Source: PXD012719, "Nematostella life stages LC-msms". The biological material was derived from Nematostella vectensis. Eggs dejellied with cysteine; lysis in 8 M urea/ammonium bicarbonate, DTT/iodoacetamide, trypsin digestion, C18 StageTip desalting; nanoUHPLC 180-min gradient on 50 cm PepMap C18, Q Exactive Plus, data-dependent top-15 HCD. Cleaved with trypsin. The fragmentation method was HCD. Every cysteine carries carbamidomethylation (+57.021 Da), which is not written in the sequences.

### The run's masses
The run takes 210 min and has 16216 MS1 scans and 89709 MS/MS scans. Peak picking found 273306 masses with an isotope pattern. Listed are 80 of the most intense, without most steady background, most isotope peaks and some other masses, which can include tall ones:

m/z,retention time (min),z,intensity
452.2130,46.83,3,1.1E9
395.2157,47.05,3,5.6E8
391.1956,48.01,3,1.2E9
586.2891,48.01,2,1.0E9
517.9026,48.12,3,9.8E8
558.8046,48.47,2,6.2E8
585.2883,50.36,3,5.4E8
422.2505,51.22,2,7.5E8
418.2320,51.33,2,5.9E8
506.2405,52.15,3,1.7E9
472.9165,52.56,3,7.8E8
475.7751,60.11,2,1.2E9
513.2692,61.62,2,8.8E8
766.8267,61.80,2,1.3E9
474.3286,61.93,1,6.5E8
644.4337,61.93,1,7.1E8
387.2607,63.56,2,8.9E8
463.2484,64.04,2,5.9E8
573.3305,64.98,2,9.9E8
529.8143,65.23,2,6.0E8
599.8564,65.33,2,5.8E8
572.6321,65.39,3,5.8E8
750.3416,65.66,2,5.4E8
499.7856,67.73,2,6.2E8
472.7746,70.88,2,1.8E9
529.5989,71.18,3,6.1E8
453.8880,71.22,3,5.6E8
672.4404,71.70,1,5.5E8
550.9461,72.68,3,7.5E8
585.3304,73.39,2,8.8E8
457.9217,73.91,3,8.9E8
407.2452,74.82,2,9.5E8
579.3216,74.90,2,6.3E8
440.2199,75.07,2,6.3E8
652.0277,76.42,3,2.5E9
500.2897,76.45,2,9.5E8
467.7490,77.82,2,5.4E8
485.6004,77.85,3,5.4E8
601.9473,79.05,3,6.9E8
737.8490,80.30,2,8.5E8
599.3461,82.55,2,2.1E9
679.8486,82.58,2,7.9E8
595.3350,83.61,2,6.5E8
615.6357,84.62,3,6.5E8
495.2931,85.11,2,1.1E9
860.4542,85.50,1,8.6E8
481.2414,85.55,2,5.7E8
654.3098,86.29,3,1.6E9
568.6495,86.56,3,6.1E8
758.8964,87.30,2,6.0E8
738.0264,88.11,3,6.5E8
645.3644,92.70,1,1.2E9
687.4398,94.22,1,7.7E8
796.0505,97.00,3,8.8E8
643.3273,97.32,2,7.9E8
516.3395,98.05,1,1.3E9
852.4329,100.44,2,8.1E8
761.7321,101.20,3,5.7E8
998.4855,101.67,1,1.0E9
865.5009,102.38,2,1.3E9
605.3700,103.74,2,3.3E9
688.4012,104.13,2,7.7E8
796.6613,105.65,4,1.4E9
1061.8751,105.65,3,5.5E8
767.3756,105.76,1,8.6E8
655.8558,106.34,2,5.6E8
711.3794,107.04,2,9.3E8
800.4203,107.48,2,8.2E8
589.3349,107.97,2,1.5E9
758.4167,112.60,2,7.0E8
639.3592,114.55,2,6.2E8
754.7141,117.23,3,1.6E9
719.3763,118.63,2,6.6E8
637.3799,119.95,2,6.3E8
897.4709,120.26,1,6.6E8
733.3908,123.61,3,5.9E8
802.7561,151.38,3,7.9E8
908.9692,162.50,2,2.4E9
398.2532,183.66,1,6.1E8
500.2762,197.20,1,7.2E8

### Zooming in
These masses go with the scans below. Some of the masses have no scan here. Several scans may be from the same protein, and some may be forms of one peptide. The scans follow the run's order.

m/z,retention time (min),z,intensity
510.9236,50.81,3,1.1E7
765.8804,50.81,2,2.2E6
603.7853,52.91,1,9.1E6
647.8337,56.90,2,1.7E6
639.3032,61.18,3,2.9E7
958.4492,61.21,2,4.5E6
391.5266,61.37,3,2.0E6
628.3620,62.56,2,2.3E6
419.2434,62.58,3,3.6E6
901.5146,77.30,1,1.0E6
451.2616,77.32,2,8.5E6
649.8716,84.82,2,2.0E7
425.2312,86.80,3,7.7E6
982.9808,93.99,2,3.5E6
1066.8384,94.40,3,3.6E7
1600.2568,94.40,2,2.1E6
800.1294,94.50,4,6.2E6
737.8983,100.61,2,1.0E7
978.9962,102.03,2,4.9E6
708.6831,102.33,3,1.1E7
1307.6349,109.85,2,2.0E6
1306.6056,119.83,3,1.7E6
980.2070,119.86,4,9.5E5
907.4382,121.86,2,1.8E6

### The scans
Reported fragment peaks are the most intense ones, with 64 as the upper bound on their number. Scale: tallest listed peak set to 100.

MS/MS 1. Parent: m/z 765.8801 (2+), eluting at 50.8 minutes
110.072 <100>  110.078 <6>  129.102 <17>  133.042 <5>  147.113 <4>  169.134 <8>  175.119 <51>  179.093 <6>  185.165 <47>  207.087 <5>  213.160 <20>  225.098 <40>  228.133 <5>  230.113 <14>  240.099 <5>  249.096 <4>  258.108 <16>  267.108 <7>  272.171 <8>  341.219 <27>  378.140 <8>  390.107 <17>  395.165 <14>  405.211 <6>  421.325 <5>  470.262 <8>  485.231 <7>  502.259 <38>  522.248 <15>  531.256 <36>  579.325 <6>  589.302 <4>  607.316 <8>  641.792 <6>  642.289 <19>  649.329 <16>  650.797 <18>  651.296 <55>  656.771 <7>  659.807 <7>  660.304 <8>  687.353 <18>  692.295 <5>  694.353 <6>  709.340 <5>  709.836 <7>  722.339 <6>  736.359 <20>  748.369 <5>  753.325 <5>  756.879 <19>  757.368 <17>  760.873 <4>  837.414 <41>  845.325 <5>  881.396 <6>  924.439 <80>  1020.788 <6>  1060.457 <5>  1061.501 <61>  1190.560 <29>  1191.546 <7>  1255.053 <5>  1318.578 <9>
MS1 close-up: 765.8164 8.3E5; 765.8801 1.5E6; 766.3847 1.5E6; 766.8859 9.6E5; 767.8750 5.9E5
Suggested sequence: LVQEHSTSFPTER (prob. 99%)
Source protein: Protein SSUH2 homolog (NEMVEDRAFT_v1g100491, A7S166)
Assigned peaks:
110.072 <100>[Imm-H]  110.078 <6>[none]  129.102 <17>[none]  133.042 <5>[none]  147.113 <4>[none]  169.134 <8>[none]  175.119 <51>[y1]  179.093 <6>[none]  185.165 <47>[a2]  207.087 <5>[internal-HS-H2O]  213.160 <20>[b2]  225.098 <40>[internal-HS]  228.133 <5>[internal-VQ]  230.113 <14>[internal-QE-CO]  240.099 <5>[internal-QE-H2O]  249.096 <4>[internal-EH-H2O]  258.108 <16>[internal-QE]  267.108 <7>[internal-EH]  272.171 <8>[none]  341.219 <27>[b3]  378.140 <8>[none]  390.107 <17>[none]  395.165 <14>[internal-QEH]  405.211 <6>[y3]  421.325 <5>[none]  470.262 <8>[b4]  485.231 <7>[y4-NH3]  502.259 <38>[y4]  522.248 <15>[y9-H2O++]  531.256 <36>[y9++]  579.325 <6>[a5]  589.302 <4>[b5-H2O]  607.316 <8>[b5]  641.792 <6>[none]  642.289 <19>[none]  649.329 <16>[y5]  650.797 <18>[y11-H2O++]  651.296 <55>[y11-NH3++]  656.771 <7>[none]  659.807 <7>[y11++]  660.304 <8>[y11++ isotope]  687.353 <18>[none]  692.295 <5>[none]  694.353 <6>[b6]  709.340 <5>[y12++]  709.836 <7>[y12++ isotope]  722.339 <6>[none]  736.359 <20>[y6]  748.369 <5>[none]  753.325 <5>[none]  756.879 <19>[precursor-H2O++]  757.368 <17>[precursor-NH3++]  760.873 <4>[none]  837.414 <41>[y7]  845.325 <5>[none]  881.396 <6>[none]  924.439 <80>[y8]  1020.788 <6>[none]  1060.457 <5>[none]  1061.501 <61>[y9]  1190.560 <29>[y10]  1191.546 <7>[none]  1255.053 <5>[none]  1318.578 <9>[y11]

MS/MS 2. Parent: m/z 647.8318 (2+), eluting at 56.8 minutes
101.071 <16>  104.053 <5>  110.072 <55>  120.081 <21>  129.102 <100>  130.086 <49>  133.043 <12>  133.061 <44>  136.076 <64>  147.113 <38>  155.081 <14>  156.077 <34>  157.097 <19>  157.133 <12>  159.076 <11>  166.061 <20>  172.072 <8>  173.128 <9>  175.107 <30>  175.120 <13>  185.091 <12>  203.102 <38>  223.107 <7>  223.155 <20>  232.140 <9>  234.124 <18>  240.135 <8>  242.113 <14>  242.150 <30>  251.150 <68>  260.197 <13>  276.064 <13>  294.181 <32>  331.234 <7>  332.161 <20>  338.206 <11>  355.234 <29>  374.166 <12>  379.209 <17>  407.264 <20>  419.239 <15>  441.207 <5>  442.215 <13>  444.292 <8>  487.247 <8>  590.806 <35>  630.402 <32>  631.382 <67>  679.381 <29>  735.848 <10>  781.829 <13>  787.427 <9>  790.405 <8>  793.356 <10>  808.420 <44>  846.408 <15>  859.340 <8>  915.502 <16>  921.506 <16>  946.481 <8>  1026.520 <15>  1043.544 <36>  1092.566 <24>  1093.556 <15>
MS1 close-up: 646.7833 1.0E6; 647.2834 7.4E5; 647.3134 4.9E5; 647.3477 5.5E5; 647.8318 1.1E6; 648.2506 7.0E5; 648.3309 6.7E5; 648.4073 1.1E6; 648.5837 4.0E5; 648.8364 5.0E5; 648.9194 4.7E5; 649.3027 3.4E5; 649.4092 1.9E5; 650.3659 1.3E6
Suggested sequence: TTGNIEGQYAIK (prob. 99%)
Source protein: Peptidase C1A papain C-terminal domain-containing protein (NEMVEDRAFT_v1g204928, A7S0K3)
Assigned peaks:
101.071 <16>[Imm-Q]  104.053 <5>[none]  110.072 <55>[none]  120.081 <21>[none]  129.102 <100>[y1-H2O]  130.086 <49>[y1-NH3]  133.043 <12>[none]  133.061 <44>[none]  136.076 <64>[Imm-Y]  147.113 <38>[y1]  155.081 <14>[none]  156.077 <34>[none]  157.097 <19>[none]  157.133 <12>[none]  159.076 <11>[none]  166.061 <20>[none]  172.072 <8>[none]  173.128 <9>[none]  175.107 <30>[a2]  175.120 <13>[none]  185.091 <12>[b2-H2O]  203.102 <38>[b2]  223.107 <7>[none]  223.155 <20>[none]  232.140 <9>[none]  234.124 <18>[none]  240.135 <8>[none]  242.113 <14>[b3-H2O]  242.150 <30>[none]  251.150 <68>[none]  260.197 <13>[y2]  276.064 <13>[none]  294.181 <32>[none]  331.234 <7>[y3]  332.161 <20>[none]  338.206 <11>[none]  355.234 <29>[none]  374.166 <12>[b4]  379.209 <17>[none]  407.264 <20>[none]  419.239 <15>[none]  441.207 <5>[none]  442.215 <13>[none]  444.292 <8>[none]  487.247 <8>[b5]  590.806 <35>[none]  630.402 <32>[none]  631.382 <67>[none]  679.381 <29>[y6]  735.848 <10>[none]  781.829 <13>[none]  787.427 <9>[none]  790.405 <8>[y7-H2O]  793.356 <10>[none]  808.420 <44>[y7]  846.408 <15>[none]  859.340 <8>[none]  915.502 <16>[none]  921.506 <16>[y8]  946.481 <8>[none]  1026.520 <15>[none]  1043.544 <36>[none]  1092.566 <24>[y10]  1093.556 <15>[none]

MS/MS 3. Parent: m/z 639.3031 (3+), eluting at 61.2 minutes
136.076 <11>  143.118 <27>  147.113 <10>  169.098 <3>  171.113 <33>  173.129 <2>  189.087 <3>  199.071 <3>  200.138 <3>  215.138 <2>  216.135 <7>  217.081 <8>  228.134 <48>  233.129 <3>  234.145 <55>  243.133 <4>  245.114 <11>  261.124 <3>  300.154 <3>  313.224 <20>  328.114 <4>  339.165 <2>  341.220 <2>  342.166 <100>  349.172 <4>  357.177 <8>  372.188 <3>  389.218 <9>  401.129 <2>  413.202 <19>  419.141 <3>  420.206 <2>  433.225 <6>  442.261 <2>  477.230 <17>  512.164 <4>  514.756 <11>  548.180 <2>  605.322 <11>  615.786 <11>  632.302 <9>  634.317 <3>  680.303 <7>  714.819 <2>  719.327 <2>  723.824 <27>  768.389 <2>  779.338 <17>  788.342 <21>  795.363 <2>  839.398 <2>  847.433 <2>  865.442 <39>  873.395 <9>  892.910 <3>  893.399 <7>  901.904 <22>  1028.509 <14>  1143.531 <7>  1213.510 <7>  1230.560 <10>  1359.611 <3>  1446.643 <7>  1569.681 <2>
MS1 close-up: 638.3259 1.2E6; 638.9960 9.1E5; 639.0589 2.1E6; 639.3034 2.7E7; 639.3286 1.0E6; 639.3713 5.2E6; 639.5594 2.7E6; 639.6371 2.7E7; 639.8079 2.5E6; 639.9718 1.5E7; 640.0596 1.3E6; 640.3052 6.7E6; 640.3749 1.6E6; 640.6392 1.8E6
Suggested sequence: LGGLESESDYPYKGADSK (prob. 99%)
Source protein: Peptidase C1A papain C-terminal domain-containing protein (NEMVEDRAFT_v1g204928, A7S0K3)
Assigned peaks:
136.076 <11>[Imm-Y]  143.118 <27>[a2]  147.113 <10>[y1]  169.098 <3>[none]  171.113 <33>[b2]  173.129 <2>[none]  189.087 <3>[internal-ES-CO]  199.071 <3>[internal-ES-H2O]  200.138 <3>[a3]  215.138 <2>[internal-LE-CO]  216.135 <7>[y2-H2O]  217.081 <8>[internal-ES]  228.134 <48>[b3]  233.129 <3>[internal-YP-CO]  234.145 <55>[y2]  243.133 <4>[internal-LE]  245.114 <11>[none]  261.124 <3>[internal-YP]  300.154 <3>[internal-GLE]  313.224 <20>[a4]  328.114 <4>[none]  339.165 <2>[none]  341.220 <2>[b4]  342.166 <100>[none]  349.172 <4>[y3]  357.177 <8>[internal-GGLE]  372.188 <3>[internal-KGAD]  389.218 <9>[internal-PYK]  401.129 <2>[none]  413.202 <19>[none]  419.141 <3>[internal-SESD]  420.206 <2>[y4]  433.225 <6>[y8++]  442.261 <2>[none]  477.230 <17>[y5]  512.164 <4>[none]  514.756 <11>[y9++]  548.180 <2>[none]  605.322 <11>[y6]  615.786 <11>[y11++]  632.302 <9>[internal-PYKGAD]  634.317 <3>[none]  680.303 <7>[y12++]  714.819 <2>[y13-H2O++]  719.327 <2>[none]  723.824 <27>[y13++]  768.389 <2>[y7]  779.338 <17>[y14-H2O++]  788.342 <21>[y14++]  795.363 <2>[none]  839.398 <2>[none]  847.433 <2>[y8-H2O]  865.442 <39>[y8]  873.395 <9>[y16++]  892.910 <3>[y17-H2O++]  893.399 <7>[y17-NH3++]  901.904 <22>[y17++]  1028.509 <14>[y9]  1143.531 <7>[y10]  1213.510 <7>[none]  1230.560 <10>[y11]  1359.611 <3>[y12]  1446.643 <7>[y13]  1569.681 <2>[none]

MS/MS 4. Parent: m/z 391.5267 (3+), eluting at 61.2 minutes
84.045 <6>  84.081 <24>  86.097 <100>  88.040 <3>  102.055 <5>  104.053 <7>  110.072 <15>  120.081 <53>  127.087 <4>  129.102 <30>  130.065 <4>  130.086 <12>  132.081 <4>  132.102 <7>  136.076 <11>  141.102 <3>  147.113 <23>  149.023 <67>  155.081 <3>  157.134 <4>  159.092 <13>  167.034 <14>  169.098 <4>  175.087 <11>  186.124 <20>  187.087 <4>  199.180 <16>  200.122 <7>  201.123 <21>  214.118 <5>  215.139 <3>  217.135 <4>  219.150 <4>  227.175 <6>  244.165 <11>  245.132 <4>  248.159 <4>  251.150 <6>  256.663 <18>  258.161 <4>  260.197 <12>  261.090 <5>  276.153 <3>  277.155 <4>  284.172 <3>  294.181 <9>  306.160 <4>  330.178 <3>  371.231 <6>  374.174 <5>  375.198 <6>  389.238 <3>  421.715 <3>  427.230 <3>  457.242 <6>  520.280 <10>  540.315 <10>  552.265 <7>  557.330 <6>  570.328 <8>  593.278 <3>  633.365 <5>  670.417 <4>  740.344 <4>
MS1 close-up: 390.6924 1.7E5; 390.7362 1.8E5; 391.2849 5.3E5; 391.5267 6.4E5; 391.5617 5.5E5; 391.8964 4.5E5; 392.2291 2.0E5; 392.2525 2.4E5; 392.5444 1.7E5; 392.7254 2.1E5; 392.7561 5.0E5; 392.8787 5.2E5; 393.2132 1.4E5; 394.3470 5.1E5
Suggested sequence: FWVFGHDHK (prob. 55%); or SYGFDNVELK at M+1 (prob. 5%)
More than one peptide fits the precursor and some of the fragments.
Source protein: Protein SSUH2 homolog (NEMVEDRAFT_v1g100491, A7S166), if the peptide is right
Assigned peaks for the first candidate:
84.045 <6>[none]  84.081 <24>[Imm-K-NH3]  86.097 <100>[none]  88.040 <3>[Imm-D]  102.055 <5>[none]  104.053 <7>[none]  110.072 <15>[Imm-H]  120.081 <53>[Imm-F]  127.087 <4>[none]  129.102 <30>[y1-H2O]  130.065 <4>[none]  130.086 <12>[y1-NH3]  132.081 <4>[none]  132.102 <7>[none]  136.076 <11>[none]  141.102 <3>[none]  147.113 <23>[y1]  149.023 <67>[none]  155.081 <3>[none]  157.134 <4>[none]  159.092 <13>[Imm-W]  167.034 <14>[none]  169.098 <4>[none]  175.087 <11>[none]  186.124 <20>[none]  187.087 <4>[none]  199.180 <16>[none]  200.122 <7>[none]  201.123 <21>[none]  214.118 <5>[none]  215.139 <3>[none]  217.135 <4>[none]  219.150 <4>[none]  227.175 <6>[none]  244.165 <11>[none]  245.132 <4>[none]  248.159 <4>[none]  251.150 <6>[none]  256.663 <18>[none]  258.161 <4>[none]  260.197 <12>[none]  261.090 <5>[none]  276.153 <3>[none]  277.155 <4>[none]  284.172 <3>[y2]  294.181 <9>[none]  306.160 <4>[a2]  330.178 <3>[none]  371.231 <6>[none]  374.174 <5>[none]  375.198 <6>[none]  389.238 <3>[none]  421.715 <3>[none]  427.230 <3>[none]  457.242 <6>[none]  520.280 <10>[none]  540.315 <10>[none]  552.265 <7>[none]  557.330 <6>[none]  570.328 <8>[none]  593.278 <3>[y5]  633.365 <5>[none]  670.417 <4>[none]  740.344 <4>[y6]
Probable second peptide in the scan: SGKGPILMELK [z=3] - y2 = 260.197 | b4 = 330.178 | y3 = 389.238 | b5 = 427.230 | y4 = 520.280 | b6 = 540.315 | y5 = 633.365

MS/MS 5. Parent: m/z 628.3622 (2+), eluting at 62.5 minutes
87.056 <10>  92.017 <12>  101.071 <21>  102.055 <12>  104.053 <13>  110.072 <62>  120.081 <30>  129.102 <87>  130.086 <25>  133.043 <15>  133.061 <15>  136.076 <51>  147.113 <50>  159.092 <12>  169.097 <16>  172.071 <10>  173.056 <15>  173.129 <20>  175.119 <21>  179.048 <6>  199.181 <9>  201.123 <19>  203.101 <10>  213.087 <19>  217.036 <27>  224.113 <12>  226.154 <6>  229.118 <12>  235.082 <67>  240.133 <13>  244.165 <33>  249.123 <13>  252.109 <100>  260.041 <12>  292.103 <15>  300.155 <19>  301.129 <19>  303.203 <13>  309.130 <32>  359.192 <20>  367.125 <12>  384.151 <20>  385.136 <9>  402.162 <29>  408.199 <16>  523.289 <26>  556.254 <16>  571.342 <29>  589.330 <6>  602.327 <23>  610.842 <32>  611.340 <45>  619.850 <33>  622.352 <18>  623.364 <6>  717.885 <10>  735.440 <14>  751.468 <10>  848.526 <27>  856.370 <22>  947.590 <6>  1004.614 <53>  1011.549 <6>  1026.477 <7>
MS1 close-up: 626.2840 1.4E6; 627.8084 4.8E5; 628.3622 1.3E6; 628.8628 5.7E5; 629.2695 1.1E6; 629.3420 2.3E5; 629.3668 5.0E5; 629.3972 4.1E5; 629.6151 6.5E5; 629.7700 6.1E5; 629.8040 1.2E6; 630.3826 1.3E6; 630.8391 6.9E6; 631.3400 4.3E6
Suggested sequence: NHGVLIVGYGVK (prob. 99%)
Source protein: Peptidase C1A papain C-terminal domain-containing protein (NEMVEDRAFT_v1g204928, A7S0K3)
Assigned peaks:
87.056 <10>[a1]  92.017 <12>[none]  101.071 <21>[none]  102.055 <12>[none]  104.053 <13>[none]  110.072 <62>[Imm-H]  120.081 <30>[none]  129.102 <87>[y1-H2O]  130.086 <25>[y1-NH3]  133.043 <15>[none]  133.061 <15>[none]  136.076 <51>[Imm-Y]  147.113 <50>[y1]  159.092 <12>[none]  169.097 <16>[none]  172.071 <10>[none]  173.056 <15>[none]  173.129 <20>[none]  175.119 <21>[none]  179.048 <6>[none]  199.181 <9>[none]  201.123 <19>[none]  203.101 <10>[none]  213.087 <19>[none]  217.036 <27>[none]  224.113 <12>[a2]  226.154 <6>[none]  229.118 <12>[none]  235.082 <67>[b2-NH3]  240.133 <13>[none]  244.165 <33>[none]  249.123 <13>[none]  252.109 <100>[b2]  260.041 <12>[none]  292.103 <15>[b3-NH3]  300.155 <19>[none]  301.129 <19>[none]  303.203 <13>[y3]  309.130 <32>[b3]  359.192 <20>[none]  367.125 <12>[none]  384.151 <20>[none]  385.136 <9>[none]  402.162 <29>[none]  408.199 <16>[b4]  523.289 <26>[y5]  556.254 <16>[none]  571.342 <29>[y11++]  589.330 <6>[none]  602.327 <23>[none]  610.842 <32>[none]  611.340 <45>[none]  619.850 <33>[precursor-NH3++]  622.352 <18>[y6]  623.364 <6>[none]  717.885 <10>[none]  735.440 <14>[y7]  751.468 <10>[none]  848.526 <27>[y8]  856.370 <22>[none]  947.590 <6>[y9]  1004.614 <53>[y10]  1011.549 <6>[none]  1026.477 <7>[none]

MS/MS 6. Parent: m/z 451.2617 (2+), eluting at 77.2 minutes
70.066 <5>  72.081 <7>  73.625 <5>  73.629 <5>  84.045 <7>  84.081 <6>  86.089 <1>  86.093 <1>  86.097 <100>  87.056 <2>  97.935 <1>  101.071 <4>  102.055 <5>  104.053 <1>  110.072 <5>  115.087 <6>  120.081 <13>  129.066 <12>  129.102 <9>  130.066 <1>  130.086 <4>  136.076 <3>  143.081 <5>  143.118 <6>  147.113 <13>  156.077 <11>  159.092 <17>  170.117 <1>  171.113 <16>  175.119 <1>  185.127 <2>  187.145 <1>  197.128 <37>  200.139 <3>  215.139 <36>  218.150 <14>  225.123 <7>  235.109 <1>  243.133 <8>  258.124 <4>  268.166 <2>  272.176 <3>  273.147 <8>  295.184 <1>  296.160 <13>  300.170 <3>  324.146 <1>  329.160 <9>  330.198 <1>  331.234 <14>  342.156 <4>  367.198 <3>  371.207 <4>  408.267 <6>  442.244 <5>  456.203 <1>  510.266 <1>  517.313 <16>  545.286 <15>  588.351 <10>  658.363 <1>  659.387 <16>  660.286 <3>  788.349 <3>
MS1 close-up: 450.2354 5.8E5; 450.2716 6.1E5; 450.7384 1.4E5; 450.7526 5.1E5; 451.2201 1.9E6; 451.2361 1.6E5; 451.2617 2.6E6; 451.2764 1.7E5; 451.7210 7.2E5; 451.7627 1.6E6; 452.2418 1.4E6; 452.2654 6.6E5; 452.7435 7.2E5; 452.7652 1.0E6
Suggested sequence: EIAAWLAK (prob. 99%)
Source protein: Peptidase C1A papain C-terminal domain-containing protein (NEMVEDRAFT_v1g204928, A7S0K3)
Assigned peaks:
70.066 <5>[none]  72.081 <7>[none]  73.625 <5>[none]  73.629 <5>[none]  84.045 <7>[Imm-E-H2O]  84.081 <6>[Imm-K-NH3]  86.089 <1>[none]  86.093 <1>[none]  86.097 <100>[Imm-L/I]  87.056 <2>[none]  97.935 <1>[none]  101.071 <4>[none]  102.055 <5>[a1]  104.053 <1>[none]  110.072 <5>[none]  115.087 <6>[internal-AA-CO]  120.081 <13>[none]  129.066 <12>[none]  129.102 <9>[y1-H2O]  130.066 <1>[none]  130.086 <4>[y1-NH3]  136.076 <3>[none]  143.081 <5>[internal-AA]  143.118 <6>[none]  147.113 <13>[y1]  156.077 <11>[none]  159.092 <17>[Imm-W]  170.117 <1>[none]  171.113 <16>[none]  175.119 <1>[none]  185.127 <2>[internal-IA]  187.145 <1>[none]  197.128 <37>[none]  200.139 <3>[y2-H2O]  215.139 <36>[a2]  218.150 <14>[y2]  225.123 <7>[b2-H2O]  235.109 <1>[none]  243.133 <8>[b2]  258.124 <4>[internal-AW]  268.166 <2>[none]  272.176 <3>[internal-WL-CO]  273.147 <8>[none]  295.184 <1>[none]  296.160 <13>[b3-H2O]  300.170 <3>[internal-WL]  324.146 <1>[none]  329.160 <9>[internal-AAW]  330.198 <1>[y6++]  331.234 <14>[y3]  342.156 <4>[none]  367.198 <3>[b4-H2O]  371.207 <4>[internal-AWL]  408.267 <6>[none]  442.244 <5>[internal-IAAW]  456.203 <1>[none]  510.266 <1>[none]  517.313 <16>[y4]  545.286 <15>[none]  588.351 <10>[y5]  658.363 <1>[none]  659.387 <16>[y6]  660.286 <3>[none]  788.349 <3>[none]

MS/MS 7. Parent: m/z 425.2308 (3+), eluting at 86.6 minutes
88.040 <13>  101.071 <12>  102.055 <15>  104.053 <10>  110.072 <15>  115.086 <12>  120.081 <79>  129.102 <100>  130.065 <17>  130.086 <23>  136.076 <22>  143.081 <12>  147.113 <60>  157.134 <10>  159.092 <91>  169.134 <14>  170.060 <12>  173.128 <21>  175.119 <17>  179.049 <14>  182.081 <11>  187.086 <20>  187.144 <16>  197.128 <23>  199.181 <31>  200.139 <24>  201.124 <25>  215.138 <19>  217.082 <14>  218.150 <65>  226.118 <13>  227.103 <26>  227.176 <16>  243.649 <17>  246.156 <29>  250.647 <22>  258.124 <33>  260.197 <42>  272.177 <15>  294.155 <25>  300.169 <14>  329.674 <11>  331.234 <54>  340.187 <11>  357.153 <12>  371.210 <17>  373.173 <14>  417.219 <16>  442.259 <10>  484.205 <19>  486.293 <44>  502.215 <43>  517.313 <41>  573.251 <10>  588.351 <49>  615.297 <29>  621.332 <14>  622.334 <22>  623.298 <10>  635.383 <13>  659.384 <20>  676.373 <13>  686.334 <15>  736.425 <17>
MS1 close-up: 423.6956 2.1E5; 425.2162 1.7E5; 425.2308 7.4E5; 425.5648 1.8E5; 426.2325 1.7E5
Compared with scan 6, the neutral mass is about 372.16 Da heavier. Shared peaks include that scan's y1, y2, y3, y4, y5 and y6. Moved by the same mass: scan 6's b2 to 615.297 (b5 here).
Suggested sequence: DEKEIAAWLAK (prob. 99%)
Source protein: Peptidase C1A papain C-terminal domain-containing protein (NEMVEDRAFT_v1g204928, A7S0K3)
Assigned peaks:
88.040 <13>[a1]  101.071 <12>[none]  102.055 <15>[Imm-E]  104.053 <10>[none]  110.072 <15>[none]  115.086 <12>[none]  120.081 <79>[none]  129.102 <100>[y1-H2O]  130.065 <17>[none]  130.086 <23>[y1-NH3]  136.076 <22>[none]  143.081 <12>[none]  147.113 <60>[y1]  157.134 <10>[none]  159.092 <91>[Imm-W]  169.134 <14>[none]  170.060 <12>[none]  173.128 <21>[none]  175.119 <17>[none]  179.049 <14>[none]  182.081 <11>[none]  187.086 <20>[none]  187.144 <16>[none]  197.128 <23>[none]  199.181 <31>[none]  200.139 <24>[y2-H2O]  201.124 <25>[y2-NH3]  215.138 <19>[none]  217.082 <14>[a2]  218.150 <65>[y2]  226.118 <13>[none]  227.103 <26>[none]  227.176 <16>[none]  243.649 <17>[none]  246.156 <29>[none]  250.647 <22>[y4-NH3++]  258.124 <33>[none]  260.197 <42>[none]  272.177 <15>[none]  294.155 <25>[none]  300.169 <14>[none]  329.674 <11>[none]  331.234 <54>[y3]  340.187 <11>[none]  357.153 <12>[none]  371.210 <17>[internal-AWL]  373.173 <14>[b3]  417.219 <16>[none]  442.259 <10>[y8-H2O++]  484.205 <19>[b4-H2O]  486.293 <44>[none]  502.215 <43>[b4]  517.313 <41>[y4]  573.251 <10>[none]  588.351 <49>[y5]  615.297 <29>[b5]  621.332 <14>[none]  622.334 <22>[none]  623.298 <10>[none]  635.383 <13>[none]  659.384 <20>[y6]  676.373 <13>[none]  686.334 <15>[b6]  736.425 <17>[none]

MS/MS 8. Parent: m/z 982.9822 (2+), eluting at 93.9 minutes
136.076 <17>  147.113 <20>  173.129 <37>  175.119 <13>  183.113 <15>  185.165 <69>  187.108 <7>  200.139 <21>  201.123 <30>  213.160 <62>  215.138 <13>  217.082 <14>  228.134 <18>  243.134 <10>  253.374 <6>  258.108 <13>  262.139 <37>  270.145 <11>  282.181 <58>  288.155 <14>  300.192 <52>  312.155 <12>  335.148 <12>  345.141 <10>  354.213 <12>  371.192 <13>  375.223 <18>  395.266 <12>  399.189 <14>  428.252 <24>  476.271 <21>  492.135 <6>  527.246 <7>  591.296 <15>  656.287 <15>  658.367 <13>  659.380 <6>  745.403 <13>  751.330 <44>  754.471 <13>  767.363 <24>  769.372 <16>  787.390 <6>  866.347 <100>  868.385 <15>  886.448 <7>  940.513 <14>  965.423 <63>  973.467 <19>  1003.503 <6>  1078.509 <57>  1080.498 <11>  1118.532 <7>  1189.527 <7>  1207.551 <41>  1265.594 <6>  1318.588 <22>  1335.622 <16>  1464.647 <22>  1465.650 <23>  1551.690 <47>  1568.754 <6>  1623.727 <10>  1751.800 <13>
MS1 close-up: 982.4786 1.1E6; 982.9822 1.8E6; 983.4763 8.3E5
Suggested sequence: LVSLSEQELVDCDTIDK at M+1 (prob. 99%)
Source protein: Peptidase C1A papain C-terminal domain-containing protein (NEMVEDRAFT_v1g204928, A7S0K3)
Assigned peaks:
136.076 <17>[none]  147.113 <20>[y1]  173.129 <37>[internal-SL-CO]  175.119 <13>[none]  183.113 <15>[internal-SL-H2O]  185.165 <69>[a2]  187.108 <7>[internal-VS]  200.139 <21>[none]  201.123 <30>[internal-SL]  213.160 <62>[b2]  215.138 <13>[internal-TI]  217.082 <14>[internal-SE]  228.134 <18>[none]  243.134 <10>[internal-EL]  253.374 <6>[none]  258.108 <13>[internal-EQ]  262.139 <37>[y2]  270.145 <11>[internal-SLS-H2O]  282.181 <58>[b3-H2O]  288.155 <14>[internal-SLS]  300.192 <52>[b3]  312.155 <12>[none]  335.148 <12>[none]  345.141 <10>[internal-SEQ]  354.213 <12>[none]  371.192 <13>[internal-QEL]  375.223 <18>[y3]  395.266 <12>[b4-H2O]  399.189 <14>[none]  428.252 <24>[none]  476.271 <21>[y4]  492.135 <6>[none]  527.246 <7>[none]  591.296 <15>[y5]  656.287 <15>[none]  658.367 <13>[none]  659.380 <6>[none]  745.403 <13>[none]  751.330 <44>[y6]  754.471 <13>[none]  767.363 <24>[none]  769.372 <16>[none]  787.390 <6>[none]  866.347 <100>[y7]  868.385 <15>[none]  886.448 <7>[b8]  940.513 <14>[none]  965.423 <63>[y8]  973.467 <19>[precursor-H2O++]  1003.503 <6>[none]  1078.509 <57>[y9]  1080.498 <11>[none]  1118.532 <7>[none]  1189.527 <7>[y10-H2O]  1207.551 <41>[y10]  1265.594 <6>[none]  1318.588 <22>[y11-NH3]  1335.622 <16>[y11]  1464.647 <22>[y12]  1465.650 <23>[y12 isotope]  1551.690 <47>[y13]  1568.754 <6>[none]  1623.727 <10>[none]  1751.800 <13>[y15]

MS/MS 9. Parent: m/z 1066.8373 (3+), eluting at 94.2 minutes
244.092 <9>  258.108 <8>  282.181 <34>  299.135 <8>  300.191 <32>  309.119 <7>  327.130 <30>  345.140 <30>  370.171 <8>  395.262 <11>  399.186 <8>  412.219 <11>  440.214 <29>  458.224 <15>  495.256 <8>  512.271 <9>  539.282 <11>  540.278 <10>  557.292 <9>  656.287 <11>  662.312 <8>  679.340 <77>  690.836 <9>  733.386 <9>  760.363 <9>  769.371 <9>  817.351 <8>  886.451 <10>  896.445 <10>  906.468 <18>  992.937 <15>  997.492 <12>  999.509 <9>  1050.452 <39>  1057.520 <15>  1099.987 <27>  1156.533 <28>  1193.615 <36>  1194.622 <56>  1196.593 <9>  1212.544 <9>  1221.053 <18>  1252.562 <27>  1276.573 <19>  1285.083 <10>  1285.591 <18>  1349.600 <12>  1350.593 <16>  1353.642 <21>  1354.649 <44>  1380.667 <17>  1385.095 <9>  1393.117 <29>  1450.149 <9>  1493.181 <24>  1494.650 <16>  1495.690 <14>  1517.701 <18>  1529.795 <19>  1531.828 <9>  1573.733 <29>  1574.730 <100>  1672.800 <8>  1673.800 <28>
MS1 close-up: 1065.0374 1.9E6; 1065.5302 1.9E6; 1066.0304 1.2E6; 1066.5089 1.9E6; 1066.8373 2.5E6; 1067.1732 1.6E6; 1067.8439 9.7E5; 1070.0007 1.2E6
Suggested sequence: LVSLSEQELVDCDTIDKGCEGGLPSNAYK at M+1 (prob. 99%)
Source protein: Peptidase C1A papain C-terminal domain-containing protein (NEMVEDRAFT_v1g204928, A7S0K3)
Assigned peaks:
244.092 <9>[internal-EGG]  258.108 <8>[internal-EQ]  282.181 <34>[b3-H2O]  299.135 <8>[internal-PSN]  300.191 <32>[b3]  309.119 <7>[none]  327.130 <30>[internal-SEQ-H2O]  345.140 <30>[internal-SEQ]  370.171 <8>[internal-PSNA]  395.262 <11>[b4-H2O]  399.186 <8>[none]  412.219 <11>[internal-LPSN]  440.214 <29>[none]  458.224 <15>[internal-LSEQ]  495.256 <8>[y4]  512.271 <9>[none]  539.282 <11>[none]  540.278 <10>[none]  557.292 <9>[none]  656.287 <11>[none]  662.312 <8>[y6-NH3]  679.340 <77>[y6]  690.836 <9>[y13++]  733.386 <9>[none]  760.363 <9>[none]  769.371 <9>[none]  817.351 <8>[none]  886.451 <10>[b8]  896.445 <10>[none]  906.468 <18>[y9]  992.937 <15>[y18++]  997.492 <12>[none]  999.509 <9>[none]  1050.452 <39>[y19++]  1057.520 <15>[none]  1099.987 <27>[y20++]  1156.533 <28>[y21++]  1193.615 <36>[none]  1194.622 <56>[none]  1196.593 <9>[b11-NH3]  1212.544 <9>[y22-NH3++]  1221.053 <18>[y22++]  1252.562 <27>[y12]  1276.573 <19>[y23-NH3++]  1285.083 <10>[y23++]  1285.591 <18>[y23++ isotope]  1349.600 <12>[y24++]  1350.593 <16>[none]  1353.642 <21>[none]  1354.649 <44>[none]  1380.667 <17>[y13]  1385.095 <9>[none]  1393.117 <29>[y25++]  1450.149 <9>[none]  1493.181 <24>[y27++]  1494.650 <16>[none]  1495.690 <14>[y14]  1517.701 <18>[none]  1529.795 <19>[none]  1531.828 <9>[none]  1573.733 <29>[none]  1574.730 <100>[none]  1672.800 <8>[none]  1673.800 <28>[none]

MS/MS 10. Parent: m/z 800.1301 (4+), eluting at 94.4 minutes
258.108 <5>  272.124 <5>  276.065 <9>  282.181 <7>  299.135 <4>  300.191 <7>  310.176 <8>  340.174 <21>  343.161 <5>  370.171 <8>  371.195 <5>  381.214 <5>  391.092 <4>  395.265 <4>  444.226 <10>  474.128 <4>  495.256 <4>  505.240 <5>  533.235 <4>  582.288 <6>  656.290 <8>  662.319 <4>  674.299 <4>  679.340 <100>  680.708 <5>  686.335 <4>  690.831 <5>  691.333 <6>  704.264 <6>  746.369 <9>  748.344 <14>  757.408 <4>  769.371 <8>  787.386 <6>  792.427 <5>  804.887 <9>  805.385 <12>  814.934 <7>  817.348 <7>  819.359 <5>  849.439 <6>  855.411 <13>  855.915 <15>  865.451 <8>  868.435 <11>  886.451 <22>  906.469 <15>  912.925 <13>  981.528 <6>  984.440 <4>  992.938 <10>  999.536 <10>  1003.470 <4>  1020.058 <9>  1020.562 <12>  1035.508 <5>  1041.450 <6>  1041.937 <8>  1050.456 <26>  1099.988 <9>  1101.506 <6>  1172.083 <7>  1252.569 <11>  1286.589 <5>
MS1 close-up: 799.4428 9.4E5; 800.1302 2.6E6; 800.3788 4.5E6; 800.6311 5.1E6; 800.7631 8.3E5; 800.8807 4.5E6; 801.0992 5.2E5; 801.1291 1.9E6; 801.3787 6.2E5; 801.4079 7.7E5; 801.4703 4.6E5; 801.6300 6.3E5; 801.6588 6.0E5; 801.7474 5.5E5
Suggested sequence: LVSLSEQELVDCDTIDKGCEGGLPSNAYK (prob. 99%)
Source protein: Peptidase C1A papain C-terminal domain-containing protein (NEMVEDRAFT_v1g204928, A7S0K3)
Assigned peaks:
258.108 <5>[internal-EQ]  272.124 <5>[none]  276.065 <9>[internal-DC]  282.181 <7>[b3-H2O]  299.135 <4>[internal-PSN]  300.191 <7>[b3]  310.176 <8>[y2]  340.174 <21>[y6++]  343.161 <5>[none]  370.171 <8>[internal-PSNA]  371.195 <5>[none]  381.214 <5>[y3]  391.092 <4>[internal-DCD]  395.265 <4>[b4-H2O]  444.226 <10>[none]  474.128 <4>[none]  495.256 <4>[y4]  505.240 <5>[none]  533.235 <4>[internal-PSNAY]  582.288 <6>[y5]  656.290 <8>[none]  662.319 <4>[y6-NH3]  674.299 <4>[none]  679.340 <100>[y6]  680.708 <5>[none]  686.335 <4>[none]  690.831 <5>[y13++]  691.333 <6>[y13++ isotope]  704.264 <6>[none]  746.369 <9>[none]  748.344 <14>[y14++]  757.408 <4>[b7]  769.371 <8>[none]  787.386 <6>[none]  792.427 <5>[y7]  804.887 <9>[y15++]  805.385 <12>[y15++ isotope]  814.934 <7>[none]  817.348 <7>[none]  819.359 <5>[none]  849.439 <6>[y8]  855.411 <13>[y16++]  855.915 <15>[y16++ isotope]  865.451 <8>[none]  868.435 <11>[b8-H2O]  886.451 <22>[b8]  906.469 <15>[y9]  912.925 <13>[y17++]  981.528 <6>[b9-H2O]  984.440 <4>[none]  992.938 <10>[y18++]  999.536 <10>[b9]  1003.470 <4>[none]  1020.058 <9>[none]  1020.562 <12>[none]  1035.508 <5>[y10]  1041.450 <6>[y19-H2O++]  1041.937 <8>[y19-NH3++]  1050.456 <26>[y19++]  1099.988 <9>[y20++]  1101.506 <6>[none]  1172.083 <7>[none]  1252.569 <11>[y12]  1286.589 <5>[none]

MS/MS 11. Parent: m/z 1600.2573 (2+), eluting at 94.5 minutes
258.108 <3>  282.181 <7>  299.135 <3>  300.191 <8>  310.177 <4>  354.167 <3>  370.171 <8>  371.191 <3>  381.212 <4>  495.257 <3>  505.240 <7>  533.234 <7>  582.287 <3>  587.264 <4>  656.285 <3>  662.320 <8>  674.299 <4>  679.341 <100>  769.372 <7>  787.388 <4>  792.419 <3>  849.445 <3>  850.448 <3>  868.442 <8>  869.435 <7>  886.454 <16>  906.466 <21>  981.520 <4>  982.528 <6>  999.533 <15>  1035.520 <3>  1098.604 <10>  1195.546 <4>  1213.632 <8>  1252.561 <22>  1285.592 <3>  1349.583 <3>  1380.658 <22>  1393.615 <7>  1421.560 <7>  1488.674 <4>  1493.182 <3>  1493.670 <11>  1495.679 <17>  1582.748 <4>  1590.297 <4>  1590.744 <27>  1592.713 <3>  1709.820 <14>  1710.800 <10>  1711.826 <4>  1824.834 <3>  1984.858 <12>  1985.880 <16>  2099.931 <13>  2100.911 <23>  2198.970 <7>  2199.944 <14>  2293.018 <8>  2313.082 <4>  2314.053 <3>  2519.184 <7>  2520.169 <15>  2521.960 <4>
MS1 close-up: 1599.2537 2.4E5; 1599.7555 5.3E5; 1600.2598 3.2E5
Suggested sequence: LVSLSEQELVDCDTIDKGCEGGLPSNAYK at M+2 (prob. 99%)
Source protein: Peptidase C1A papain C-terminal domain-containing protein (NEMVEDRAFT_v1g204928, A7S0K3)
Assigned peaks:
258.108 <3>[internal-EQ]  282.181 <7>[b3-H2O]  299.135 <3>[internal-PSN]  300.191 <8>[b3]  310.177 <4>[y2]  354.167 <3>[none]  370.171 <8>[internal-PSNA]  371.191 <3>[internal-QEL]  381.212 <4>[y3]  495.257 <3>[y4]  505.240 <7>[none]  533.234 <7>[internal-PSNAY]  582.287 <3>[y5]  587.264 <4>[none]  656.285 <3>[none]  662.320 <8>[y6-NH3]  674.299 <4>[none]  679.341 <100>[y6]  769.372 <7>[none]  787.388 <4>[none]  792.419 <3>[y7]  849.445 <3>[y8]  850.448 <3>[y8 isotope]  868.442 <8>[b8-H2O]  869.435 <7>[b8-NH3]  886.454 <16>[b8]  906.466 <21>[y9]  981.520 <4>[b9-H2O]  982.528 <6>[b9-H2O isotope]  999.533 <15>[b9]  1035.520 <3>[y10]  1098.604 <10>[b10]  1195.546 <4>[y11]  1213.632 <8>[b11]  1252.561 <22>[y12]  1285.592 <3>[none]  1349.583 <3>[y24++]  1380.658 <22>[y13]  1393.615 <7>[none]  1421.560 <7>[none]  1488.674 <4>[b13]  1493.182 <3>[y27++]  1493.670 <11>[none]  1495.679 <17>[y14]  1582.748 <4>[none]  1590.297 <4>[none]  1590.744 <27>[precursor-NH3++]  1592.713 <3>[none]  1709.820 <14>[y16]  1710.800 <10>[none]  1711.826 <4>[none]  1824.834 <3>[y17]  1984.858 <12>[y18]  1985.880 <16>[none]  2099.931 <13>[y19]  2100.911 <23>[none]  2198.970 <7>[y20]  2199.944 <14>[none]  2293.018 <8>[none]  2313.082 <4>[none]  2314.053 <3>[none]  2519.184 <7>[b23]  2520.169 <15>[b23 isotope]  2521.960 <4>[none]

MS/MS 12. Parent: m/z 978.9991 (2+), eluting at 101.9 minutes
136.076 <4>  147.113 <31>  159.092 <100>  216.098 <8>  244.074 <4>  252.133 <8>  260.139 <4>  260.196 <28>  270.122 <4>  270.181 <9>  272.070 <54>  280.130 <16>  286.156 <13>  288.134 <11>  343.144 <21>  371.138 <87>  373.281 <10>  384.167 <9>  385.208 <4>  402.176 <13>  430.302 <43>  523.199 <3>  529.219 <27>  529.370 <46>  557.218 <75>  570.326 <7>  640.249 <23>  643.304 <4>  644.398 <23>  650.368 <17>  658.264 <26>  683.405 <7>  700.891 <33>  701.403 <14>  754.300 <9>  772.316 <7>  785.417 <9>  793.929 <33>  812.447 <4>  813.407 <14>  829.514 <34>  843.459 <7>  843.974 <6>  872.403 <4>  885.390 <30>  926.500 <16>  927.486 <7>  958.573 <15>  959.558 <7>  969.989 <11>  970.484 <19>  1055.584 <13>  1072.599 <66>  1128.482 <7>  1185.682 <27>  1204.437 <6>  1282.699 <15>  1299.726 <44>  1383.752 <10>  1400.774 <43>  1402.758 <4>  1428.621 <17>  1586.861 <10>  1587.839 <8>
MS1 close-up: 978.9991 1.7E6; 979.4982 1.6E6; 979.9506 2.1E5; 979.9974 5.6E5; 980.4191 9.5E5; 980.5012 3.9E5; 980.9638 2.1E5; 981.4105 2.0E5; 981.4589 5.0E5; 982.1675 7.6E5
Suggested sequence: [Gln->pyro-Glu]-QCVWTNINEGKDVGLIK (prob. 99%)
Source protein: CTHRC1 C-terminal domain-containing protein (NEMVEDRAFT_v1g197953, A7RJB4)
Assigned peaks:
136.076 <4>[none]  147.113 <31>[y1]  159.092 <100>[Imm-W]  216.098 <8>[internal-TN]  244.074 <4>[a2]  252.133 <8>[none]  260.139 <4>[internal-WT-CO]  260.196 <28>[y2]  270.122 <4>[internal-WT-H2O]  270.181 <9>[internal-VGL]  272.070 <54>[b2]  280.130 <16>[none]  286.156 <13>[internal-VW]  288.134 <11>[internal-WT]  343.144 <21>[a3]  371.138 <87>[b3]  373.281 <10>[y3]  384.167 <9>[internal-WTN-H2O]  385.208 <4>[internal-DVGL]  402.176 <13>[internal-WTN]  430.302 <43>[y4]  523.199 <3>[none]  529.219 <27>[a4]  529.370 <46>[y5]  557.218 <75>[b4]  570.326 <7>[none]  640.249 <23>[b5-H2O]  643.304 <4>[none]  644.398 <23>[y6]  650.368 <17>[y12++]  658.264 <26>[b5]  683.405 <7>[none]  700.891 <33>[y13++]  701.403 <14>[none]  754.300 <9>[b6-H2O]  772.316 <7>[none]  785.417 <9>[y14-NH3++]  793.929 <33>[y14++]  812.447 <4>[none]  813.407 <14>[none]  829.514 <34>[y8]  843.459 <7>[y15++]  843.974 <6>[none]  872.403 <4>[none]  885.390 <30>[b7]  926.500 <16>[none]  927.486 <7>[none]  958.573 <15>[none]  959.558 <7>[none]  969.989 <11>[precursor-H2O++]  970.484 <19>[precursor-NH3++]  1055.584 <13>[none]  1072.599 <66>[y10]  1128.482 <7>[b9]  1185.682 <27>[y11]  1204.437 <6>[none]  1282.699 <15>[y12-NH3]  1299.726 <44>[y12]  1383.752 <10>[y13-NH3]  1400.774 <43>[y13]  1402.758 <4>[none]  1428.621 <17>[b12]  1586.861 <10>[y14]  1587.839 <8>[none]

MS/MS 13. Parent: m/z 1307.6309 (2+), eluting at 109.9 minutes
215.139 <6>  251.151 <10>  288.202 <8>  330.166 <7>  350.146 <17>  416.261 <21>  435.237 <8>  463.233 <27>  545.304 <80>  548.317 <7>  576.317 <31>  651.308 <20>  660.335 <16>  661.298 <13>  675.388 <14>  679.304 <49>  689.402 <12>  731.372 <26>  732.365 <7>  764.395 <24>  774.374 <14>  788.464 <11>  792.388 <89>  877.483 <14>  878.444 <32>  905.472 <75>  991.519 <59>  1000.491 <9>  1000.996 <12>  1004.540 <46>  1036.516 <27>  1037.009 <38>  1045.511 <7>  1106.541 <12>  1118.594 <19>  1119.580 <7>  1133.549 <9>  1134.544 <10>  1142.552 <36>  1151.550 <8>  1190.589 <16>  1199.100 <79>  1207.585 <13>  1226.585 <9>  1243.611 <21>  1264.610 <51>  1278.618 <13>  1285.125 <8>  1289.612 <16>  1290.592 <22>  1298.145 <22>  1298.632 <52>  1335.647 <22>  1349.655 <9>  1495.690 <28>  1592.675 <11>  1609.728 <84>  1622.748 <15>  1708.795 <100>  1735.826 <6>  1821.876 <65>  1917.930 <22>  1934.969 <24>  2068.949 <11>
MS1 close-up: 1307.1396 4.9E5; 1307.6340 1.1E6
Suggested sequence: TDLPDHLIVNCAGTDIFADEQIR at M+1 (prob. 99%)
Source protein: Protein SSUH2 homolog (NEMVEDRAFT_v1g100491, A7S166)
Assigned peaks:
215.139 <6>[none]  251.151 <10>[internal-HL]  288.202 <8>[y2]  330.166 <7>[b3]  350.146 <17>[internal-PDH]  416.261 <21>[y3]  435.237 <8>[none]  463.233 <27>[internal-LPDH]  545.304 <80>[y4]  548.317 <7>[none]  576.317 <31>[internal-PDHLI]  651.308 <20>[a6]  660.335 <16>[y5]  661.298 <13>[b6-H2O]  675.388 <14>[none]  679.304 <49>[b6]  689.402 <12>[none]  731.372 <26>[y6]  732.365 <7>[none]  764.395 <24>[a7]  774.374 <14>[b7-H2O]  788.464 <11>[none]  792.388 <89>[b7]  877.483 <14>[a8]  878.444 <32>[y7]  905.472 <75>[b8]  991.519 <59>[y8]  1000.491 <9>[none]  1000.996 <12>[none]  1004.540 <46>[b9]  1036.516 <27>[y18++]  1037.009 <38>[y18++ isotope]  1045.511 <7>[none]  1106.541 <12>[y9]  1118.594 <19>[b10]  1119.580 <7>[none]  1133.549 <9>[y20-H2O++]  1134.544 <10>[none]  1142.552 <36>[y20++]  1151.550 <8>[none]  1190.589 <16>[none]  1199.100 <79>[y21++]  1207.585 <13>[y10]  1226.585 <9>[none]  1243.611 <21>[none]  1264.610 <51>[y11]  1278.618 <13>[b11]  1285.125 <8>[none]  1289.612 <16>[none]  1290.592 <22>[none]  1298.145 <22>[precursor-H2O++]  1298.632 <52>[precursor-NH3++]  1335.647 <22>[y12]  1349.655 <9>[b12]  1495.690 <28>[y13]  1592.675 <11>[none]  1609.728 <84>[y14]  1622.748 <15>[b15]  1708.795 <100>[y15]  1735.826 <6>[b16]  1821.876 <65>[y16]  1917.930 <22>[y17-NH3]  1934.969 <24>[y17]  2068.949 <11>[b19]

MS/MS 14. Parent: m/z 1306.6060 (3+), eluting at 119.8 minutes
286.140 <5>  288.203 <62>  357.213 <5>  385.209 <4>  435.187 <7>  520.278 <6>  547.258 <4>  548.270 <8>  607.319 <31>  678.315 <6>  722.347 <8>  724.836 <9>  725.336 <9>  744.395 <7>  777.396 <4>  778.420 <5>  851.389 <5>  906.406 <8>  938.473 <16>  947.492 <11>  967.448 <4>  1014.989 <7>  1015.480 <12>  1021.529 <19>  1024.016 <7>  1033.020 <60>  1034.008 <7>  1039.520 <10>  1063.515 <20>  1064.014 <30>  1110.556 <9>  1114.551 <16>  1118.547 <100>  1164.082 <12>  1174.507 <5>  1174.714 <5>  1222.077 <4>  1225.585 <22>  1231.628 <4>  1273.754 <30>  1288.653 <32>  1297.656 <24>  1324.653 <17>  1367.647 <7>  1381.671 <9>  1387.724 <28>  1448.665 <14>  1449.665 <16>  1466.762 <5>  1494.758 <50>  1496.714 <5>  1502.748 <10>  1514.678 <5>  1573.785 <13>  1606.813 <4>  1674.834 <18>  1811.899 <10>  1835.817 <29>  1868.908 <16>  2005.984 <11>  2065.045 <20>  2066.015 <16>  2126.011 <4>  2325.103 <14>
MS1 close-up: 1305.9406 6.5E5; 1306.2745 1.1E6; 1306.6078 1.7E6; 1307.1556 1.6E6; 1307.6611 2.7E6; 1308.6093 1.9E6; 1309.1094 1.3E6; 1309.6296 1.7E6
Suggested sequence: FEPYTGQMIDGPNN[Deamidated]GPAPPPWSIPAQHSGMFTDMVK at M+2 (prob. 40%); or FEPYTGQMIDGPNNGPAPPPWSIPAQHSGMFTDMVK at M+3 (prob. 10%); or FEPYTGQMIDGPN[Deamidated]NGPAPPPWSIPAQHSGMFTDMVK at M+2 (prob. 5%)
Either deamidation, or the instrument picked a heavier isotope.
Source protein: Protein SSUH2 homolog (NEMVEDRAFT_v1g100491, A7S166), if the peptide is right
Assigned peaks for the first candidate:
286.140 <5>[none]  288.203 <62>[none]  357.213 <5>[none]  385.209 <4>[none]  435.187 <7>[none]  520.278 <6>[none]  547.258 <4>[none]  548.270 <8>[none]  607.319 <31>[none]  678.315 <6>[none]  722.347 <8>[y6-H2O]  724.836 <9>[y13++]  725.336 <9>[y13++ isotope]  744.395 <7>[none]  777.396 <4>[none]  778.420 <5>[none]  851.389 <5>[none]  906.406 <8>[none]  938.473 <16>[none]  947.492 <11>[none]  967.448 <4>[none]  1014.989 <7>[y18++]  1015.480 <12>[none]  1021.529 <19>[none]  1024.016 <7>[none]  1033.020 <60>[none]  1034.008 <7>[none]  1039.520 <10>[none]  1063.515 <20>[y19++]  1064.014 <30>[y19++ isotope]  1110.556 <9>[none]  1114.551 <16>[none]  1118.547 <100>[none]  1164.082 <12>[none]  1174.507 <5>[none]  1174.714 <5>[none]  1222.077 <4>[none]  1225.585 <22>[none]  1231.628 <4>[none]  1273.754 <30>[none]  1288.653 <32>[none]  1297.656 <24>[none]  1324.653 <17>[none]  1367.647 <7>[y26++]  1381.671 <9>[none]  1387.724 <28>[none]  1448.665 <14>[y13]  1449.665 <16>[y13 isotope]  1466.762 <5>[none]  1494.758 <50>[none]  1496.714 <5>[none]  1502.748 <10>[none]  1514.678 <5>[b29-NH3++]  1573.785 <13>[none]  1606.813 <4>[none]  1674.834 <18>[none]  1811.899 <10>[none]  1835.817 <29>[b34++]  1868.908 <16>[none]  2005.984 <11>[none]  2065.045 <20>[none]  2066.015 <16>[none]  2126.011 <4>[y19]  2325.103 <14>[none]

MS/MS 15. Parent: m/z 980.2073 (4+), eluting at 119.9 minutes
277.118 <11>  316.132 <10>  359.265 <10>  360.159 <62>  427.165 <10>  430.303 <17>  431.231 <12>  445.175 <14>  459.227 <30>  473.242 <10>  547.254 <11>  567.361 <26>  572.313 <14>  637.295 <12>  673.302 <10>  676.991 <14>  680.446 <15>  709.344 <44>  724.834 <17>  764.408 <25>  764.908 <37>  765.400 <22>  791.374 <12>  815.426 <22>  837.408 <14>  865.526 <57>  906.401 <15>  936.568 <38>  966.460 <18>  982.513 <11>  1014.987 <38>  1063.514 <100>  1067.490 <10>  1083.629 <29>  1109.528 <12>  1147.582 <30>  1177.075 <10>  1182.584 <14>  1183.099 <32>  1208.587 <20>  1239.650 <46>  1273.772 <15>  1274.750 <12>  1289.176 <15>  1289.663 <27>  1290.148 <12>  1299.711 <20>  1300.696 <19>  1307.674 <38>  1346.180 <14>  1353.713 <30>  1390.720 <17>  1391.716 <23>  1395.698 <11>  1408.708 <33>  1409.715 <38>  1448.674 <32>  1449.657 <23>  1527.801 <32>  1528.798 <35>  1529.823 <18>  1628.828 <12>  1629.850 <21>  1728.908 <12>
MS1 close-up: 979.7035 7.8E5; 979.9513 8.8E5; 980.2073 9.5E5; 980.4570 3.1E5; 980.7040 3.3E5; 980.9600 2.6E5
Suggested sequence: FEPYTGQMIDGPNNGPAPPPWSIPAQHSGMFTDMVK at M+3 (prob. 45%); or FEPYTGQMIDGPNN[Deamidated]GPAPPPWSIPAQHSGMFTDMVK at M+2 (prob. 10%)
Either deamidation, or the instrument picked a heavier isotope.
Source protein: Protein SSUH2 homolog (NEMVEDRAFT_v1g100491, A7S166), if the peptide is right
Assigned peaks for the first candidate:
277.118 <11>[b2]  316.132 <10>[none]  359.265 <10>[none]  360.159 <62>[none]  427.165 <10>[none]  430.303 <17>[none]  431.231 <12>[none]  445.175 <14>[none]  459.227 <30>[none]  473.242 <10>[none]  547.254 <11>[none]  567.361 <26>[none]  572.313 <14>[none]  637.295 <12>[none]  673.302 <10>[none]  676.991 <14>[y18+++]  680.446 <15>[none]  709.344 <44>[y19+++]  724.834 <17>[y13++]  764.408 <25>[none]  764.908 <37>[none]  765.400 <22>[none]  791.374 <12>[none]  815.426 <22>[none]  837.408 <14>[none]  865.526 <57>[none]  906.401 <15>[none]  936.568 <38>[none]  966.460 <18>[y17++]  982.513 <11>[none]  1014.987 <38>[y18++]  1063.514 <100>[y19++]  1067.490 <10>[b9]  1083.629 <29>[none]  1109.528 <12>[none]  1147.582 <30>[none]  1177.075 <10>[none]  1182.584 <14>[none]  1183.099 <32>[none]  1208.587 <20>[none]  1239.650 <46>[none]  1273.772 <15>[none]  1274.750 <12>[none]  1289.176 <15>[none]  1289.663 <27>[none]  1290.148 <12>[none]  1299.711 <20>[none]  1300.696 <19>[none]  1307.674 <38>[none]  1346.180 <14>[none]  1353.713 <30>[none]  1390.720 <17>[none]  1391.716 <23>[none]  1395.698 <11>[none]  1408.708 <33>[none]  1409.715 <38>[none]  1448.674 <32>[y13]  1449.657 <23>[none]  1527.801 <32>[none]  1528.798 <35>[none]  1529.823 <18>[none]  1628.828 <12>[none]  1629.850 <21>[none]  1728.908 <12>[none]

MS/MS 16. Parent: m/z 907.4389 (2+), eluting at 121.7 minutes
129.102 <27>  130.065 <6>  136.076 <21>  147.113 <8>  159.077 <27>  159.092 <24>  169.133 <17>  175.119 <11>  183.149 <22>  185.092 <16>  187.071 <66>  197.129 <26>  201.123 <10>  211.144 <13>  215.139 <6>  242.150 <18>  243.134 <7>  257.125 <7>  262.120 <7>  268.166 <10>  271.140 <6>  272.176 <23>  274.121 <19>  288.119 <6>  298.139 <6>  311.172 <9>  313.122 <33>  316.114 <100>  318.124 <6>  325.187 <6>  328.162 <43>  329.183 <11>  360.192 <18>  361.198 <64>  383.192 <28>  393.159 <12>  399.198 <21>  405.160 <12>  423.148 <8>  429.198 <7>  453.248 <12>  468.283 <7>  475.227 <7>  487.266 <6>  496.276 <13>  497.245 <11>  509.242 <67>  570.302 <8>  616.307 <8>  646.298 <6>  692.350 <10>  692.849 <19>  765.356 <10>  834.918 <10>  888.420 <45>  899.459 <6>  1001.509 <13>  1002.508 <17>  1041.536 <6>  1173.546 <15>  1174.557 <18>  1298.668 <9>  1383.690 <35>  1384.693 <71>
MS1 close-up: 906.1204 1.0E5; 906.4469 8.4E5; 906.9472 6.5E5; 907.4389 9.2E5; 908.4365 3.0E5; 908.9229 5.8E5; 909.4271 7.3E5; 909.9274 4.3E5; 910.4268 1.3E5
Suggested sequence: DAEIPLGDIPESVDWR at M+2 (prob. 90%)
Source protein: Peptidase C1A papain C-terminal domain-containing protein (NEMVEDRAFT_v1g204928, A7S0K3)
Assigned peaks:
129.102 <27>[none]  130.065 <6>[none]  136.076 <21>[none]  147.113 <8>[none]  159.077 <27>[a2]  159.092 <24>[Imm-W]  169.133 <17>[none]  175.119 <11>[y1]  183.149 <22>[none]  185.092 <16>[none]  187.071 <66>[b2]  197.129 <26>[none]  201.123 <10>[none]  211.144 <13>[none]  215.139 <6>[none]  242.150 <18>[none]  243.134 <7>[none]  257.125 <7>[none]  262.120 <7>[none]  268.166 <10>[internal-PLG]  271.140 <6>[none]  272.176 <23>[none]  274.121 <19>[none]  288.119 <6>[a3]  298.139 <6>[none]  311.172 <9>[none]  313.122 <33>[none]  316.114 <100>[b3]  318.124 <6>[none]  325.187 <6>[none]  328.162 <43>[none]  329.183 <11>[none]  360.192 <18>[none]  361.198 <64>[y2]  383.192 <28>[internal-PLGD]  393.159 <12>[none]  399.198 <21>[none]  405.160 <12>[none]  423.148 <8>[none]  429.198 <7>[b4]  453.248 <12>[none]  468.283 <7>[none]  475.227 <7>[none]  487.266 <6>[none]  496.276 <13>[internal-PLGDI]  497.245 <11>[none]  509.242 <67>[none]  570.302 <8>[none]  616.307 <8>[none]  646.298 <6>[none]  692.350 <10>[y12++]  692.849 <19>[y12++ isotope]  765.356 <10>[none]  834.918 <10>[none]  888.420 <45>[y7]  899.459 <6>[none]  1001.509 <13>[y8]  1002.508 <17>[y8 isotope]  1041.536 <6>[none]  1173.546 <15>[y10]  1174.557 <18>[y10 isotope]  1298.668 <9>[none]  1383.690 <35>[y12]  1384.693 <71>[y12 isotope]

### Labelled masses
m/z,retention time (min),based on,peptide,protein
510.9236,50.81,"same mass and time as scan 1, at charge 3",LVQEHSTSFPTER,Protein SSUH2 homolog (A7S166)
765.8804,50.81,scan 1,LVQEHSTSFPTER,Protein SSUH2 homolog (A7S166)
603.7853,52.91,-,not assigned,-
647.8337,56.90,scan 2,TTGNIEGQYAIK,Peptidase C1A papain C-terminal domain-containing protein (A7S0K3)
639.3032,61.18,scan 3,LGGLESESDYPYKGADSK,Peptidase C1A papain C-terminal domain-containing protein (A7S0K3)
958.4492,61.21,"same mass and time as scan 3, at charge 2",LGGLESESDYPYKGADSK,Peptidase C1A papain C-terminal domain-containing protein (A7S0K3)
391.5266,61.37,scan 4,FWVFGHDHK (uncertain),"Protein SSUH2 homolog (A7S166), if the peptide is right"
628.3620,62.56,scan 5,NHGVLIVGYGVK,Peptidase C1A papain C-terminal domain-containing protein (A7S0K3)
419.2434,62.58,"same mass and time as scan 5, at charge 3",NHGVLIVGYGVK,Peptidase C1A papain C-terminal domain-containing protein (A7S0K3)
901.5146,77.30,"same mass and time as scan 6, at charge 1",EIAAWLAK,Peptidase C1A papain C-terminal domain-containing protein (A7S0K3)
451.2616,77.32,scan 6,EIAAWLAK,Peptidase C1A papain C-terminal domain-containing protein (A7S0K3)
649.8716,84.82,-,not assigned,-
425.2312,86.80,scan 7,DEKEIAAWLAK,Peptidase C1A papain C-terminal domain-containing protein (A7S0K3)
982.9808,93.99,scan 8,LVSLSEQELVDCDTIDK at M+1,Peptidase C1A papain C-terminal domain-containing protein (A7S0K3)
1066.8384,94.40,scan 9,LVSLSEQELVDCDTIDKGCEGGLPSNAYK at M+1,Peptidase C1A papain C-terminal domain-containing protein (A7S0K3)
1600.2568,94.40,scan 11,LVSLSEQELVDCDTIDKGCEGGLPSNAYK at M+2,Peptidase C1A papain C-terminal domain-containing protein (A7S0K3)
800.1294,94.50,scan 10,LVSLSEQELVDCDTIDKGCEGGLPSNAYK,Peptidase C1A papain C-terminal domain-containing protein (A7S0K3)
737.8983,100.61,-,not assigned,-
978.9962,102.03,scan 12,[Gln->pyro-Glu]-QCVWTNINEGKDVGLIK,CTHRC1 C-terminal domain-containing protein (A7RJB4)
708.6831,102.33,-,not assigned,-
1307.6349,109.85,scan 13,TDLPDHLIVNCAGTDIFADEQIR at M+1,Protein SSUH2 homolog (A7S166)
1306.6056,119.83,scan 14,FEPYTGQMIDGPNN[Deamidated]GPAPPPWSIPAQHSGMFTDMVK at M+2 (only a guess),"Protein SSUH2 homolog (A7S166), if the peptide is right"
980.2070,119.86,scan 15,FEPYTGQMIDGPNNGPAPPPWSIPAQHSGMFTDMVK at M+3 (only a guess),"Protein SSUH2 homolog (A7S166), if the peptide is right"
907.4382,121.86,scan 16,DAEIPLGDIPESVDWR at M+2,Peptidase C1A papain C-terminal domain-containing protein (A7S0K3)

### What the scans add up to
- Scans 1 and 13: 2 peptides of Protein SSUH2 homolog (NEMVEDRAFT_v1g100491, A7S166). These scans cover residues 201-223 and 242-254 of its 306 residues. Scans 4, 14 and 15 may belong here too.
- Scans 2, 3, 5, 6, 7, 8, 9, 10, 11 and 16: 8 peptides of Peptidase C1A papain C-terminal domain-containing protein (NEMVEDRAFT_v1g204928, A7S0K3). These scans cover residues 55-70, 92-103, 107-135, 140-157, 178-188 and 222-233 of its 276 residues.